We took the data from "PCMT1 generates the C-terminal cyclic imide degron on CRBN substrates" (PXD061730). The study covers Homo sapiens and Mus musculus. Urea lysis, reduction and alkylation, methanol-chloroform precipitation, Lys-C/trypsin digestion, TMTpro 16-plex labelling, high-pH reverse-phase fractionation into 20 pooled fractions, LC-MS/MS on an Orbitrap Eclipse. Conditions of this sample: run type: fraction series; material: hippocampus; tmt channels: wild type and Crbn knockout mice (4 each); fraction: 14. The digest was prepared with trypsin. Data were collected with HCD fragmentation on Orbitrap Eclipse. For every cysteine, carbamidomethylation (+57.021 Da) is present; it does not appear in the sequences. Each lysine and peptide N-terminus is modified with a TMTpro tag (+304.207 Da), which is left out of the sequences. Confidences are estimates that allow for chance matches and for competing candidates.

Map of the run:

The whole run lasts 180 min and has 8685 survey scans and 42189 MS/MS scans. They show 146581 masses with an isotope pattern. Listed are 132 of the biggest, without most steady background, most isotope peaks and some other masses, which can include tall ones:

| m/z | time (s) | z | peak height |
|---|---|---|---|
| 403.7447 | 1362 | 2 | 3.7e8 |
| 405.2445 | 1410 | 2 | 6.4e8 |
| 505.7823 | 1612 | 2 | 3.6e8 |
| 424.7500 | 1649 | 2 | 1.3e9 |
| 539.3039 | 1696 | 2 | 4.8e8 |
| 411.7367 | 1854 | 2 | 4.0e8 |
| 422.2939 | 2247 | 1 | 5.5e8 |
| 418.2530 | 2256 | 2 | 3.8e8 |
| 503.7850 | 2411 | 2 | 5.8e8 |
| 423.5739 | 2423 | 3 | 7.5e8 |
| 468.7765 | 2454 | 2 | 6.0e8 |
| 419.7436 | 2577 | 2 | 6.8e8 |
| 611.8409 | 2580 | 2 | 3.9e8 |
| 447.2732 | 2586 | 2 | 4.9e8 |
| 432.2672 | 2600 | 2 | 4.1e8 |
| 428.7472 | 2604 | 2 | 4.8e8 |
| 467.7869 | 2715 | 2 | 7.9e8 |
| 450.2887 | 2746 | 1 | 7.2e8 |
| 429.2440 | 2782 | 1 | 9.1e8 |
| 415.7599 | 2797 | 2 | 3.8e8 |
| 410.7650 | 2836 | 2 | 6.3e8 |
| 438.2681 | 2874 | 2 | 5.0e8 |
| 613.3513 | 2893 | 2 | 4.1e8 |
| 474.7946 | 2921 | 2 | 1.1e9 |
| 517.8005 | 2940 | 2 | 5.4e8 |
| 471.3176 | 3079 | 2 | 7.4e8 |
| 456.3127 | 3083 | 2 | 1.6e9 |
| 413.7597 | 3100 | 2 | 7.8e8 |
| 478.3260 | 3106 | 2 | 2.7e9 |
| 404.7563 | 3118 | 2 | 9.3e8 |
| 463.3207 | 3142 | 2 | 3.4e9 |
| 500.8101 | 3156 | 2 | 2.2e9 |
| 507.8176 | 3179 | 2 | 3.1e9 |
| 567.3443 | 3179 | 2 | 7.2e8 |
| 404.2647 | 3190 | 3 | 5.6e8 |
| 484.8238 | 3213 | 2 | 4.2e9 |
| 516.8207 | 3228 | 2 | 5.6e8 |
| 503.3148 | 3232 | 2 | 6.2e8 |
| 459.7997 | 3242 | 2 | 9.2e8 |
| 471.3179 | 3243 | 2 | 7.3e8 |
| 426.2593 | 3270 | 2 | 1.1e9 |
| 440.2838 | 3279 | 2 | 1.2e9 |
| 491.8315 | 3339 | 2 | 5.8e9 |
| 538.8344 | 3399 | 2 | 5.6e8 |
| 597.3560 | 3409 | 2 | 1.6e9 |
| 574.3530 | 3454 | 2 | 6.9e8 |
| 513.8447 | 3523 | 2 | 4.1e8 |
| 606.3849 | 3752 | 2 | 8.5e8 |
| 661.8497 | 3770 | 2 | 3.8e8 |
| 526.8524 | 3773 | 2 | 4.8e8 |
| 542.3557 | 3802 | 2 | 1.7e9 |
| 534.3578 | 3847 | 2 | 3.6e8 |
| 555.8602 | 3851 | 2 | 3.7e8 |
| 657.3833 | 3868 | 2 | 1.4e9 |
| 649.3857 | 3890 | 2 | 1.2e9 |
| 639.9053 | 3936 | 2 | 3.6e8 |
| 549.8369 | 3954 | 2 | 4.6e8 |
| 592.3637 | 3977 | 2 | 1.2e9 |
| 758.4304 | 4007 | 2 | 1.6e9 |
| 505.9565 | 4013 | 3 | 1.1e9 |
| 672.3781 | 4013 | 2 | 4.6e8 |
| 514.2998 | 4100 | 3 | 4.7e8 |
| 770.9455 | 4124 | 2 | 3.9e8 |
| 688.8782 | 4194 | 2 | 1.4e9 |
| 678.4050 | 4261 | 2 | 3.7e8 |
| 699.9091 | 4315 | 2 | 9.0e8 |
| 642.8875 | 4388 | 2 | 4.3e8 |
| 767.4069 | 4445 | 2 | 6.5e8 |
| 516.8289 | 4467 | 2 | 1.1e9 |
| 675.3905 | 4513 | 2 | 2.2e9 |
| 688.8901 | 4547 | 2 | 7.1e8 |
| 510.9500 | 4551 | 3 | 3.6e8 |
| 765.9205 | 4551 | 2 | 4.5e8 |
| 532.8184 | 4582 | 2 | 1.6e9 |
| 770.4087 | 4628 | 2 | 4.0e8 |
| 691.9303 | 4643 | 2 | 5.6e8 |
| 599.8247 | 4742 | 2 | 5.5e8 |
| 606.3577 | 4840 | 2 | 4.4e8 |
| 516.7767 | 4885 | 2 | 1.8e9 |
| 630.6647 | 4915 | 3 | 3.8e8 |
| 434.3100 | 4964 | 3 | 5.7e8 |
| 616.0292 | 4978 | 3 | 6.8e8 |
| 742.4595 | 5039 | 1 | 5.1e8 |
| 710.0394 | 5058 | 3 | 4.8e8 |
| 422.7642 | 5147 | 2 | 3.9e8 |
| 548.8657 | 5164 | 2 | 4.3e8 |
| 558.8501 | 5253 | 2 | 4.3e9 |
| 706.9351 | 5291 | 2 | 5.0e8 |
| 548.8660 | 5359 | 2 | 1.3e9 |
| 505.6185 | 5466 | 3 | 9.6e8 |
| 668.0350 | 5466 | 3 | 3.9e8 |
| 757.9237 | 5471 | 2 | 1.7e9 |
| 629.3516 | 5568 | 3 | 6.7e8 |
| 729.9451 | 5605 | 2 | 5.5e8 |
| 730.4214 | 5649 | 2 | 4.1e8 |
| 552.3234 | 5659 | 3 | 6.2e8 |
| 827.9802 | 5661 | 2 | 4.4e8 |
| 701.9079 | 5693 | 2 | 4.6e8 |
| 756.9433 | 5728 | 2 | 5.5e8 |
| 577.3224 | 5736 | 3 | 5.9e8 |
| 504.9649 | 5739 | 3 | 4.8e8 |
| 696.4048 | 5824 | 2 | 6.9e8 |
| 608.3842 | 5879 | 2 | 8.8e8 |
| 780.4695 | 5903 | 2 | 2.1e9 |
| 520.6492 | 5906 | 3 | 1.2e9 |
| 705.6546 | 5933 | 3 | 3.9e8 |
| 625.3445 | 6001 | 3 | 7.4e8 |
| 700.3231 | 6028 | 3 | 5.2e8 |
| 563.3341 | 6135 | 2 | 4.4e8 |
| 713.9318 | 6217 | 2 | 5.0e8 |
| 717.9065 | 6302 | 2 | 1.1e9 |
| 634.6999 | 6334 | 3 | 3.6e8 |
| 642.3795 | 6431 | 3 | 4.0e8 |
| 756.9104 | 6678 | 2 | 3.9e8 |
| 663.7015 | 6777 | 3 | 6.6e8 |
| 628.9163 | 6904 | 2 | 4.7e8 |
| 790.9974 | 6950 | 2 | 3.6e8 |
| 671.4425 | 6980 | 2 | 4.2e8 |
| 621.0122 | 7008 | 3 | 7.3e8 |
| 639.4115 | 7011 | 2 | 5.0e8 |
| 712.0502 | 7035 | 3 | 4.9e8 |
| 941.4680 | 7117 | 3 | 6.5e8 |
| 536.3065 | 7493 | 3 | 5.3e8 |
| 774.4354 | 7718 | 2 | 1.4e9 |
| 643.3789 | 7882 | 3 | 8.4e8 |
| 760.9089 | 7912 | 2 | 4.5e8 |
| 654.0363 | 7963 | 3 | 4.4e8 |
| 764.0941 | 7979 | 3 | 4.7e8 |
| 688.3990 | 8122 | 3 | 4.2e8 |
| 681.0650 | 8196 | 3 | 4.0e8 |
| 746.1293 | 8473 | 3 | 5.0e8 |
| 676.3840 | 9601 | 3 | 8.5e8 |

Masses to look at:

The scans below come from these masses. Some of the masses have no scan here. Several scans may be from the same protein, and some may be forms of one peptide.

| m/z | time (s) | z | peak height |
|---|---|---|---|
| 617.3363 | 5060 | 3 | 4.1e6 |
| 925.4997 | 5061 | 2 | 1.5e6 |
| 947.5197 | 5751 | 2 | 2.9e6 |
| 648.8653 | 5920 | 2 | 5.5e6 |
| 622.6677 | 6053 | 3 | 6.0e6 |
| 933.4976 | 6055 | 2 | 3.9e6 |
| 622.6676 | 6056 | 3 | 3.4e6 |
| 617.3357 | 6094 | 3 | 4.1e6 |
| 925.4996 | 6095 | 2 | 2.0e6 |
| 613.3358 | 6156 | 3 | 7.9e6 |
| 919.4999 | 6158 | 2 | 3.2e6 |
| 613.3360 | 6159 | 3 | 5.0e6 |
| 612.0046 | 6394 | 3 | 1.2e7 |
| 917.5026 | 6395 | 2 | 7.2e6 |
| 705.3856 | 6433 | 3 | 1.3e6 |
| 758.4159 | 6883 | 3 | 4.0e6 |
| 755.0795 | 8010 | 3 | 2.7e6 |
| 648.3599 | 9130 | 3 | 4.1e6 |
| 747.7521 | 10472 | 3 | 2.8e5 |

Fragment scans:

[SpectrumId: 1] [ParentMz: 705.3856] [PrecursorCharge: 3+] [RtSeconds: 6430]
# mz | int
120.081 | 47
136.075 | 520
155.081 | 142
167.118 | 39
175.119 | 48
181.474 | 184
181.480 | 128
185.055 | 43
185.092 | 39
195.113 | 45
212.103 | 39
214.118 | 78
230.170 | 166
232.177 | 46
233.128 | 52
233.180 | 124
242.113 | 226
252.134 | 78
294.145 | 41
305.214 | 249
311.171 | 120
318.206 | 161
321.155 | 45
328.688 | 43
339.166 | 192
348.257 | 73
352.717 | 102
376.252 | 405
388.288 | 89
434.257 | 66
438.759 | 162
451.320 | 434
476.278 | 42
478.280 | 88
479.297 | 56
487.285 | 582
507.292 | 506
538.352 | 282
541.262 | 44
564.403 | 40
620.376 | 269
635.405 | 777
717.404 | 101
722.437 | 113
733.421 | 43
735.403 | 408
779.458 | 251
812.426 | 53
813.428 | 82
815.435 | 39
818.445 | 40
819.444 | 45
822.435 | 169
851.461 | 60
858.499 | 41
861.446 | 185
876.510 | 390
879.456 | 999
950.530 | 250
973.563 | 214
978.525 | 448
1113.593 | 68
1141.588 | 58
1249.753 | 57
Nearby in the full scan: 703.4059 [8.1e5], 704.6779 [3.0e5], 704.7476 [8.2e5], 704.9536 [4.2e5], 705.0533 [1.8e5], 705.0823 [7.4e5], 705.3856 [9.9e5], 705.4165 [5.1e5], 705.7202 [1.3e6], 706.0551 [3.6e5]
Proposed peptide: AMLDSGVYPPGSPSK
Posterior probability: 99%
Alternative assignments: none found
Peak labels: 879.456 [b6+], 635.405 [y3+], 487.285 [y7++], 136.075 [immonium Y], 507.292 [b2+], 978.525 [b7+], 451.320 [y1+], 735.403 [b4+], 376.252 [b1+], 876.510 [y6+], 538.352 [y2+], 620.376 [b3+], 779.458 [y5+], 950.530 [a7+], 305.214 [whole tag], 242.113 [internal PGS], 973.563 [y7+], 339.166 [internal PPGS], 861.446 [b6-H2O+], 822.435 [b5+], 438.759 [y6++], 318.206 [y3++], 155.081 [internal PG], 722.437 [y4+], 352.717 [y4-H2O++], 478.280 [y7-H2O++], 252.134 [internal PPG], 348.257 [a1+], 1113.593 [a8+], 851.461 [a6+], 1141.588 [b8+], 479.297 [a2+], 195.113 [internal PP], 858.499 [y6-H2O+], 185.092 [internal SP], 167.118 [internal PP-CO]

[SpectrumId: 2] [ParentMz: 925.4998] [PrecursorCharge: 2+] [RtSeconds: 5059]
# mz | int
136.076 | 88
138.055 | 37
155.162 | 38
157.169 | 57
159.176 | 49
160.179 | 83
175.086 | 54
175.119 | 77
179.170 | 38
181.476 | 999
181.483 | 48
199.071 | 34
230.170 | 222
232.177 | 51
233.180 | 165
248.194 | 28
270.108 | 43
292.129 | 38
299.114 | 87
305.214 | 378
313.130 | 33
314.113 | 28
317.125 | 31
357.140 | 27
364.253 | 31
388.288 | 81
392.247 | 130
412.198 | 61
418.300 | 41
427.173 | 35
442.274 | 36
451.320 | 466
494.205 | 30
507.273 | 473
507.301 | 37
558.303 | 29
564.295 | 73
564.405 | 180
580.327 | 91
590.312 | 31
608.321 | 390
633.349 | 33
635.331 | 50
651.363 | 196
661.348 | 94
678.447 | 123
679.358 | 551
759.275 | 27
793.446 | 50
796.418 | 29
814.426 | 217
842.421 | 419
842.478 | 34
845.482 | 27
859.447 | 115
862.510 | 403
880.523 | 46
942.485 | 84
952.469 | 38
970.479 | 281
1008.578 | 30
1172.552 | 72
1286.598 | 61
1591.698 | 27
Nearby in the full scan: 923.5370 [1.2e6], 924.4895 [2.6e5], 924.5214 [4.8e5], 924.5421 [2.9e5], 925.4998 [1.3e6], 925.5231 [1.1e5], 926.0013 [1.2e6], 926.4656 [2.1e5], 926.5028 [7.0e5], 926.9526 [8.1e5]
Proposed peptide: SDTAYQW(ox)NLK
Posterior probability: 90%
Alternative assignments: none found
Peak labels: 679.358 [b4+], 507.273 [b2+], 451.320 [y1+], 842.421 [b5+], 862.510 [y4-H2O+], 608.321 [b3+], 305.214 [whole tag], 970.479 [b6+], 814.426 [a5+], 651.363 [a4+], 564.405 [y2+], 392.247 [b1+], 678.447 [y3+], 661.348 [b4-H2O+], 580.327 [a3+], 136.076 [immonium Y], 942.485 [a6+], 1172.552 [b7+], 1286.598 [b8+], 880.523 [y4+], 292.129 [internal YQ], 952.469 [b6-H2O+], 364.253 [a1+], 590.312 [b3-H2O+], 317.125 [internal W(ox)N], 494.205 [internal YQW(ox)], 1008.578 [y5+]

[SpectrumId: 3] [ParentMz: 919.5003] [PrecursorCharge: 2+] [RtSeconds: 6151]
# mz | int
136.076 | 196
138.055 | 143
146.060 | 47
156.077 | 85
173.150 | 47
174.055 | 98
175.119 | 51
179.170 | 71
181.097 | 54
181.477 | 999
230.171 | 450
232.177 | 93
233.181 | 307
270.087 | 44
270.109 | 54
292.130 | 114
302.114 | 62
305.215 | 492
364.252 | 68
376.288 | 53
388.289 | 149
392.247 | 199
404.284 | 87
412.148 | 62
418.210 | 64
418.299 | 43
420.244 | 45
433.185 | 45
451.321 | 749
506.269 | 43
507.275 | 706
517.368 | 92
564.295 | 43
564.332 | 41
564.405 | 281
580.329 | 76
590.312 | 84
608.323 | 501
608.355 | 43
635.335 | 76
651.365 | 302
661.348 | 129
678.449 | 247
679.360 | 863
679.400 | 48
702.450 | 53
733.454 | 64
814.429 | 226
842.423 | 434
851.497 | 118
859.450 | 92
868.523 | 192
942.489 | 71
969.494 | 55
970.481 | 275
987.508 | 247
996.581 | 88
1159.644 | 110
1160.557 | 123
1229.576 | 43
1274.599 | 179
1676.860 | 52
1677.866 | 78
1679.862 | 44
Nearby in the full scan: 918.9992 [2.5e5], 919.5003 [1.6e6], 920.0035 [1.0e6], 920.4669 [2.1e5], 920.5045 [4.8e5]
Relative to scan 2, the neutral mass is about 12.00 Da lighter. The peaks in common include scan 2's b2+, b3+, b4+, b5+, b6+, y1+, y2+ and y3+. Shifted by that mass: scan 2's b7+ to 1160.557, b8+ to 1274.599, y4+ to 868.523, y5+ to 996.581.
Proposed peptide: SDTAYQW(kyn)NLK
Posterior probability: 90%
Alternative assignments: none found
Peak labels: 679.360 [b4+], 451.321 [y1+], 507.275 [b2+], 608.323 [b3+], 305.215 [whole tag], 842.423 [b5+], 651.365 [a4+], 564.405 [y2+], 970.481 [b6+], 678.449 [y3+], 814.429 [a5+], 392.247 [b1+], 136.076 [immonium Y], 868.523 [y4+], 1274.599 [b8+], 661.348 [b4-H2O+], 1160.557 [b7+], 851.497 [y4-NH3+], 292.130 [internal YQ], 1159.644 [y6+], 996.581 [y5+], 590.312 [b3-H2O+], 580.329 [y6++], 942.489 [a6+], 364.252 [a1+], 418.210 [internal W(kyn)NL], 433.185 [internal QW(kyn)N]

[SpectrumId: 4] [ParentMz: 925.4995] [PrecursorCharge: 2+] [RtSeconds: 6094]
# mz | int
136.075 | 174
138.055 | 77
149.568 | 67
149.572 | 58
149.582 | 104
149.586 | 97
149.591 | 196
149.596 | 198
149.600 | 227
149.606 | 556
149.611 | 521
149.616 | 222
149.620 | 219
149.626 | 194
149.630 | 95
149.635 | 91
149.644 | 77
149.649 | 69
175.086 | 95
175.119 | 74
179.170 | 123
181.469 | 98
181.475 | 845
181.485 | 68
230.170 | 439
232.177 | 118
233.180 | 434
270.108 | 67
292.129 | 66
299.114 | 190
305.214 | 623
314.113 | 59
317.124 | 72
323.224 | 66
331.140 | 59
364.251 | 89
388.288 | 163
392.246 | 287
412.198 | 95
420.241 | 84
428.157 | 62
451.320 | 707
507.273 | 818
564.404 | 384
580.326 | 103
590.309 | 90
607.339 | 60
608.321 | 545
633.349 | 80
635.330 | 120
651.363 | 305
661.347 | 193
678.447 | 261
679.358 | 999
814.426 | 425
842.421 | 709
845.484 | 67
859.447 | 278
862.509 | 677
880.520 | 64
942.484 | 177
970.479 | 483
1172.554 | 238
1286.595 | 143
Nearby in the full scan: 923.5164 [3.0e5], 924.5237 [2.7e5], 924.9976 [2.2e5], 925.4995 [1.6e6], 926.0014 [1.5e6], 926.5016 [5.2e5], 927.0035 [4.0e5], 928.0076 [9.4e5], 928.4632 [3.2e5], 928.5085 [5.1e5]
The same precursor as scan 2, but 17 min later. The peaks in common include scan 2's b5+, b6+, b7+, b8+, y1+, y2+, y3+ and y4+.
Proposed peptide: SDTAYQW(ox)NLK
Posterior probability: 90%
Alternative assignments: none found
Peak labels: 679.358 [b4+], 507.273 [b2+], 842.421 [b5+], 451.320 [y1+], 862.509 [y4-H2O+], 305.214 [whole tag], 608.321 [b3+], 970.479 [b6+], 814.426 [a5+], 564.404 [y2+], 651.363 [a4+], 392.246 [b1+], 678.447 [y3+], 1172.554 [b7+], 661.347 [b4-H2O+], 942.484 [a6+], 136.075 [immonium Y], 1286.595 [b8+], 580.326 [a3+], 590.309 [b3-H2O+], 364.251 [a1+], 317.124 [internal W(ox)N], 292.129 [internal YQ], 880.520 [y4+], 331.140 [internal QW(ox)]

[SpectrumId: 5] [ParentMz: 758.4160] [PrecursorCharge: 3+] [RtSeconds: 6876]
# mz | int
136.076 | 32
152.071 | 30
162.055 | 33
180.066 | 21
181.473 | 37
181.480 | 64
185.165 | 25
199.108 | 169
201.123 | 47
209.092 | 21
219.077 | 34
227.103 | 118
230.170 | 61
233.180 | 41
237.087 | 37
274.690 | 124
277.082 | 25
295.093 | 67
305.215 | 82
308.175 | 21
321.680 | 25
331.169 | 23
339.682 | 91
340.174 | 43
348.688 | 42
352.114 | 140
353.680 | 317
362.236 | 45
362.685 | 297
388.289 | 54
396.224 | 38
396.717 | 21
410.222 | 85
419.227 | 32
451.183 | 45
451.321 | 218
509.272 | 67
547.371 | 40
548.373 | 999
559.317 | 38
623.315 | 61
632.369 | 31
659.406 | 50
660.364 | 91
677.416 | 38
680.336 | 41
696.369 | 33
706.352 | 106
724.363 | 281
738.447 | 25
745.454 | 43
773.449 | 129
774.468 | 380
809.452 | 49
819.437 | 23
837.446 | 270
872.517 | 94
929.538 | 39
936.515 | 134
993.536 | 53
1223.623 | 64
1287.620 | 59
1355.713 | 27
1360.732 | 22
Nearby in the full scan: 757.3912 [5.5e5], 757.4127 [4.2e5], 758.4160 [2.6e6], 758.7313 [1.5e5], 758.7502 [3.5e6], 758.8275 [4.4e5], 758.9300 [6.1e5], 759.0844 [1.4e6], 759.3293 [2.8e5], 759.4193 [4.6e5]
Proposed peptide: GM(diox)NTLVGYDLVPEPK
Posterior probability: 35%
Alternative assignments: none found
Peak labels: 548.373 [y2+], 774.468 [y4+], 451.321 [y1+], 274.690 [y2++], 305.215 [whole tag], 1287.620 [b9+], 659.406 [y3-H2O+], 809.452 [y12-NH3++], 362.236 [b1+], 677.416 [y3+], 136.076 [immonium Y]

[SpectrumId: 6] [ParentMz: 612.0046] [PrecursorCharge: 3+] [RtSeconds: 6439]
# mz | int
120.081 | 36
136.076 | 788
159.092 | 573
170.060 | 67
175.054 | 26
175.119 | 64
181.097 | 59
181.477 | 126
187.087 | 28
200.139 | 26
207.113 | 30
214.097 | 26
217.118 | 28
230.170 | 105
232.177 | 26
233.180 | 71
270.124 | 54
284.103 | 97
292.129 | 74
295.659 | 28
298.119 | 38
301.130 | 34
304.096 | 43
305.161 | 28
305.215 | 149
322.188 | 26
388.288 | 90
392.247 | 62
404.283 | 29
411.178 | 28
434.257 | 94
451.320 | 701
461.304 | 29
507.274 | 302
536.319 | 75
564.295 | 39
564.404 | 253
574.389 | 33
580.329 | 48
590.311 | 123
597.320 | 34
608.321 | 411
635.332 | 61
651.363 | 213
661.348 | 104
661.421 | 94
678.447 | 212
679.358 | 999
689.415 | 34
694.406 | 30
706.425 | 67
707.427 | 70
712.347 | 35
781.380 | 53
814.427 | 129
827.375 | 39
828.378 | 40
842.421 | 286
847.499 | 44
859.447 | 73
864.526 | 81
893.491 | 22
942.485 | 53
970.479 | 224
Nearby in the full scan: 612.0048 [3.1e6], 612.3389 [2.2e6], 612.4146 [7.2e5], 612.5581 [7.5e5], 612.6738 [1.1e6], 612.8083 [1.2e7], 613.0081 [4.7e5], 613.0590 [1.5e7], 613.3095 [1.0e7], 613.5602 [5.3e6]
Compared with scan 3, the neutral mass is about 3.99 Da lighter. The peaks in common include scan 3's b2+, b3+, b4+, b5+, b6+, y1+, y2+ and y3+. Moved by the same mass: scan 3's y4+ to 864.526.
Proposed peptide: SDTAYQWNLK
Posterior probability: 99%
Alternative assignments: none found
Peak labels: 679.358 [b4+], 136.076 [immonium Y], 451.320 [y1+], 159.092 [immonium W], 608.321 [b3+], 507.274 [b2+], 842.421 [b5+], 564.404 [y2+], 970.479 [b6+], 651.363 [a4+], 678.447 [y3+], 305.215 [whole tag], 814.427 [a5+], 590.311 [b3-H2O+], 661.348 [b4-H2O+], 661.421 [y3-NH3+], 864.526 [y4+], 292.129 [internal YQ], 392.247 [b1+], 942.485 [a6+], 580.329 [a3+], 847.499 [y4-NH3+], 301.130 [internal WN]

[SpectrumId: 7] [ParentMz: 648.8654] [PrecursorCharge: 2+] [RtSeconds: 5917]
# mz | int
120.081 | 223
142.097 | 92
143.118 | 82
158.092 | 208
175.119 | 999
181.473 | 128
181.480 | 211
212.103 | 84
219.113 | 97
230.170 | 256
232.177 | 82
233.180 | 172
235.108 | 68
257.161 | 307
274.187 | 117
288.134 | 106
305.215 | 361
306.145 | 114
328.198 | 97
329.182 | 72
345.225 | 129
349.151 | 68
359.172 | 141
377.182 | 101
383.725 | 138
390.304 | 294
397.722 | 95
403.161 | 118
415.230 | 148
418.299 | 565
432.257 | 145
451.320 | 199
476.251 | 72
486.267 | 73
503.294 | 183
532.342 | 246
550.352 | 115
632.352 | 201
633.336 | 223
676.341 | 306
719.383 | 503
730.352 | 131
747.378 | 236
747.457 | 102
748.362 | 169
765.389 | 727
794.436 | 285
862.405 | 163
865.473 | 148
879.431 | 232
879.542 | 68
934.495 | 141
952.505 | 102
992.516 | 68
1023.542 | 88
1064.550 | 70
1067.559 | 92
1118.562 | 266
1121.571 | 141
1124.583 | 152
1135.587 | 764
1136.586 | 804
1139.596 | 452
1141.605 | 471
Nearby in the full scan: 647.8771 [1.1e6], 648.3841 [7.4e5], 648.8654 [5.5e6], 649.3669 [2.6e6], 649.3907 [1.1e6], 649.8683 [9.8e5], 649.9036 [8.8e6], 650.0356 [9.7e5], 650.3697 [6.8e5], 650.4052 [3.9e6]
Proposed peptide: LNDFASAVR
Posterior probability: 99%
Alternative assignments: none found
Peak labels: 175.119 [y1+], 765.389 [y7+], 418.299 [b1+], 305.215 [whole tag], 257.161 [y2-NH3+], 390.304 [a1+], 794.436 [b4+], 532.342 [b2+], 747.378 [y7-H2O+], 879.431 [y8+], 633.336 [y6-NH3+], 120.081 [immonium F], 158.092 [y1-NH3+], 632.352 [y6-H2O+], 503.294 [y5+], 748.362 [y7-NH3+], 862.405 [y8-NH3+], 415.230 [y4-NH3+], 865.473 [b5+], 432.257 [y4+], 934.495 [b6-H2O+], 345.225 [y3+], 274.187 [y2+], 306.145 [internal FAS], 288.134 [internal FAS-H2O], 952.505 [b6+], 377.182 [internal FASA], 328.198 [y3-NH3+], 219.113 [internal FA], 1023.542 [b7+], 486.267 [y5-NH3+], 329.182 [internal ASAV]

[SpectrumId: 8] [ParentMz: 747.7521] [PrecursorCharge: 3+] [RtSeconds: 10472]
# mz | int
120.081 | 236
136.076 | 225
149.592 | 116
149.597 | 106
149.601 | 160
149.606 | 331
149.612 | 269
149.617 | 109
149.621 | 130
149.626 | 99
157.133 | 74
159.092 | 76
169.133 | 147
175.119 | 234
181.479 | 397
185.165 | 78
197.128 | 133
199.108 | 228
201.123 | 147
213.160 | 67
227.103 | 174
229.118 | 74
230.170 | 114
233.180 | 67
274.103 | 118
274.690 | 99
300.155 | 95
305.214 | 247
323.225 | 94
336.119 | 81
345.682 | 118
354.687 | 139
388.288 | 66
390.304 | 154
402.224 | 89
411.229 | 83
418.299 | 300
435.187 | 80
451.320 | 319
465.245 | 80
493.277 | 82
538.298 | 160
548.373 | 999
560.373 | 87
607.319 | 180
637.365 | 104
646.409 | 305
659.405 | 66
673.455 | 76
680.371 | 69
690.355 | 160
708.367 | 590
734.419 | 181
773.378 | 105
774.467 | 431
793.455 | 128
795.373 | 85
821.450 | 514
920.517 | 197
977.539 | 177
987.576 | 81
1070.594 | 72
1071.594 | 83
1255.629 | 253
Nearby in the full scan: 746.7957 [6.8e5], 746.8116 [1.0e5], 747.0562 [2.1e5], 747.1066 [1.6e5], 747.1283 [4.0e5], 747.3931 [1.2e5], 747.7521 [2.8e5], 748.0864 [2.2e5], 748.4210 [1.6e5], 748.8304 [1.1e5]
Proposed peptide: GMNTLVGYDLVPEPK
Posterior probability: 99%
Alternative assignments: none found
Peak labels: 548.373 [y2+], 708.367 [b4+], 821.450 [b5+], 774.467 [y4+], 451.320 [y1+], 1255.629 [b9+], 305.214 [whole tag], 136.076 [immonium Y], 920.517 [b6+], 607.319 [b3+], 977.539 [b7+], 690.355 [b4-H2O+], 793.455 [a5+], 274.690 [y2++], 493.277 [b2+], 336.119 [internal GYD], 435.187 [internal VGYD], 680.371 [a4+], 659.405 [y3-H2O+]

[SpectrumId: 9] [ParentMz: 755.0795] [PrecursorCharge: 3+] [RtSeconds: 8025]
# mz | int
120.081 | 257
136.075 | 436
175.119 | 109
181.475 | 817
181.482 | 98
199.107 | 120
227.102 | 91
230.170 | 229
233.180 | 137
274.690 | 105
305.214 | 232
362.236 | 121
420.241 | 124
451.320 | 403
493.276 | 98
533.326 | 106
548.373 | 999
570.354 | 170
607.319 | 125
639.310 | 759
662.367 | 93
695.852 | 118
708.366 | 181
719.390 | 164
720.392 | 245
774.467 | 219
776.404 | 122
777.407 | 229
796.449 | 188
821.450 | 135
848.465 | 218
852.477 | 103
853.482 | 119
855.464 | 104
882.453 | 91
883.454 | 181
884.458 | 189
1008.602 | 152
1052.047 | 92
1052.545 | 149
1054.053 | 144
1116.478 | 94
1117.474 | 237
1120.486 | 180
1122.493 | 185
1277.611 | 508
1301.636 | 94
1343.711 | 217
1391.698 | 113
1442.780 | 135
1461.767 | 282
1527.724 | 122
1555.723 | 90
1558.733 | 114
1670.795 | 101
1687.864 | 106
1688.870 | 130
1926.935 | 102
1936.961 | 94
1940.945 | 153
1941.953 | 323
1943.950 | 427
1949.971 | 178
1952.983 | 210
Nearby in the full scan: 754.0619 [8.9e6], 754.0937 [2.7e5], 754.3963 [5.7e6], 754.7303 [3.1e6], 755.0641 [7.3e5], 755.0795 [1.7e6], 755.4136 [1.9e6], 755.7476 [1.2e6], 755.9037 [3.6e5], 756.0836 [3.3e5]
Compared with scan 8, the neutral mass is about 21.98 Da heavier. The peaks in common include scan 8's b2+, b3+, b4+, b5+, y1+, y2+, y2++ and y4+. Moved by the same mass: that scan's b9+ to 1277.611.
Proposed peptide: GMNTLVGYDLVPEPK and a sodium ion in place of a proton (+21.982 Da), position not fixed by the fragments
Posterior probability: 90%
Alternative assignments: none found
Peak labels: 548.373 [y2+], 1277.611 [b9+], 136.075 [immonium Y], 451.320 [y1+], 305.214 [whole tag], 774.467 [y4+], 1343.711 [y9+], 708.366 [b4+], 821.450 [b5+], 1442.780 [y10+], 607.319 [b3+], 362.236 [b1+], 274.690 [y2++], 493.276 [b2+]

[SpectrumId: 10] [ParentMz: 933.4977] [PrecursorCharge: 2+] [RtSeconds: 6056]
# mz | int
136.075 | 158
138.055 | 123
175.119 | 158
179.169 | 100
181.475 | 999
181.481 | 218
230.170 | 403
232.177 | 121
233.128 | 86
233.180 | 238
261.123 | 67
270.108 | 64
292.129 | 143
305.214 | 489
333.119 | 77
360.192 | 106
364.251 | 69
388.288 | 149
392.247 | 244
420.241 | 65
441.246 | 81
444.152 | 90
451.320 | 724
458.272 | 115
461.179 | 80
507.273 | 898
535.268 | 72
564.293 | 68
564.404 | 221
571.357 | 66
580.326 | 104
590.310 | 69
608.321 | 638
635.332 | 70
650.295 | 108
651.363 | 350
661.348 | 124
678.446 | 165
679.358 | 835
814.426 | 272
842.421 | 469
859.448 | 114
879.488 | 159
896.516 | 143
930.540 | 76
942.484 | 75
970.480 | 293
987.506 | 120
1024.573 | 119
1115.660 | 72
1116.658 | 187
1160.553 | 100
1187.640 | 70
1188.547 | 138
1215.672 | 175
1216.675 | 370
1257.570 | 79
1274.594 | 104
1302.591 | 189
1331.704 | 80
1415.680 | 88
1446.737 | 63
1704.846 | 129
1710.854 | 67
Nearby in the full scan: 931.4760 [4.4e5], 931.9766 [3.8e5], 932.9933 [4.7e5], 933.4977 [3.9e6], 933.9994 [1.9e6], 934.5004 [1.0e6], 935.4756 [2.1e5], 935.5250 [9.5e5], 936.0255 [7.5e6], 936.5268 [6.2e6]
Relative to scan 6, this peptide measures about 31.99 Da heavier. Shared peaks include scan 6's b2+, b3+, b4+, b5+, b6+, y1+, y2+ and y3+. Moved by the same mass: scan 6's y4+ to 896.516.
Proposed peptide: SDTAYQW(diox)NLK
Posterior probability: 90%
Alternative assignments: none found
Peak labels: 507.273 [b2+], 679.358 [b4+], 451.320 [y1+], 608.321 [b3+], 305.214 [whole tag], 842.421 [b5+], 651.363 [a4+], 970.480 [b6+], 814.426 [a5+], 392.247 [b1+], 564.404 [y2+], 1302.591 [b8+], 678.446 [y3+], 879.488 [y4-NH3+], 136.075 [immonium Y], 896.516 [y4+], 292.129 [internal YQ], 1188.547 [b7+], 661.348 [b4-H2O+], 1024.573 [y5+], 1274.594 [a8+], 580.326 [a3+], 1160.553 [a7+], 1415.680 [b9+], 461.179 [internal QW(diox)N], 333.119 [internal W(diox)N], 942.484 [a6+], 1187.640 [y6+], 364.251 [a1+], 590.310 [b3-H2O+]

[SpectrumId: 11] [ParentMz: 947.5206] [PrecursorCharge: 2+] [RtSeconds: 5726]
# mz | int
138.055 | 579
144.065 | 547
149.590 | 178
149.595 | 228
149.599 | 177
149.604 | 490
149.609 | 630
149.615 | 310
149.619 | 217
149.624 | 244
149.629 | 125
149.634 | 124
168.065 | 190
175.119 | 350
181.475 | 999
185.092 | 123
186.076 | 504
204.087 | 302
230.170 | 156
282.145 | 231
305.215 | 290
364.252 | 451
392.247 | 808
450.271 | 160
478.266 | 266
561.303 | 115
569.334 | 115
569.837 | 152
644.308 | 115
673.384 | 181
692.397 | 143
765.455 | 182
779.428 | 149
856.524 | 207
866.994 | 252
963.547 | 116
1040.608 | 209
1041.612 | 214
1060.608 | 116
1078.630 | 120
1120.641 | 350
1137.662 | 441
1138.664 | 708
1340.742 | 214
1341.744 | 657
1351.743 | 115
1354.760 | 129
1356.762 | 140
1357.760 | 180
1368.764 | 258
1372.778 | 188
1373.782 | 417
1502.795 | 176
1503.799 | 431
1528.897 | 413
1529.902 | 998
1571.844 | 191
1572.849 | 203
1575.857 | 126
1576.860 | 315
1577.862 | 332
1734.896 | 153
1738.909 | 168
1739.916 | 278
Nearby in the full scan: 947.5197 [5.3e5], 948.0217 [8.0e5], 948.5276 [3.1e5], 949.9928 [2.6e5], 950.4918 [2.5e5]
Proposed peptide: no reliable match

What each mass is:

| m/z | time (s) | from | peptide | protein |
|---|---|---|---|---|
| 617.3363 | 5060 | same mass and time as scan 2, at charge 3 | SDTAYQW(ox)NLK | Omg |
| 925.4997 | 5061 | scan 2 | SDTAYQW(ox)NLK | Omg |
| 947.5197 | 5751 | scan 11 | unassigned | - |
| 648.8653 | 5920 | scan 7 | LNDFASAVR | Cox5a |
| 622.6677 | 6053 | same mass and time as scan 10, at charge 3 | SDTAYQW(diox)NLK | Omg |
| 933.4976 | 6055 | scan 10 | SDTAYQW(diox)NLK | Omg |
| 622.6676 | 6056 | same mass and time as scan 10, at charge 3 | SDTAYQW(diox)NLK | Omg |
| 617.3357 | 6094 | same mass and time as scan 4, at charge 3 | SDTAYQW(ox)NLK | Omg |
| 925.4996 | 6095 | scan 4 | SDTAYQW(ox)NLK | Omg |
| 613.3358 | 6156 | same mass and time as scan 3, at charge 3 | SDTAYQW(kyn)NLK | Omg |
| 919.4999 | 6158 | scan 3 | SDTAYQW(kyn)NLK | Omg |
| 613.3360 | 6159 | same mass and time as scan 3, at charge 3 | SDTAYQW(kyn)NLK | Omg |
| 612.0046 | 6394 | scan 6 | SDTAYQWNLK | Omg |
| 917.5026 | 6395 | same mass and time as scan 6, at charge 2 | SDTAYQWNLK | Omg |
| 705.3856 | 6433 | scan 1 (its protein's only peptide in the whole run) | AMLDSGVYPPGSPSK | Snapin (rests on one peptide) |
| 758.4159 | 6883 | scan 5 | GM(diox)NTLVGYDLVPEPK (only a guess) | Cox5a, if the peptide is right |
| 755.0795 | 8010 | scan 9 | GMNTLVGYDLVPEPK and a sodium ion in place of a proton (+21.982 Da), position not fixed by the fragments | Cox5a |
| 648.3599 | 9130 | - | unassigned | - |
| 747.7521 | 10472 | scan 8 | GMNTLVGYDLVPEPK | Cox5a |

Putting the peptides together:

- Scans 7, 8 and 9: 2 peptides of Cytochrome c oxidase subunit 5A, mitochondrial (Cox5a, P12787). These scans cover residues 69-83 and 95-103 of its 146 residues. Scan 5 may belong here too.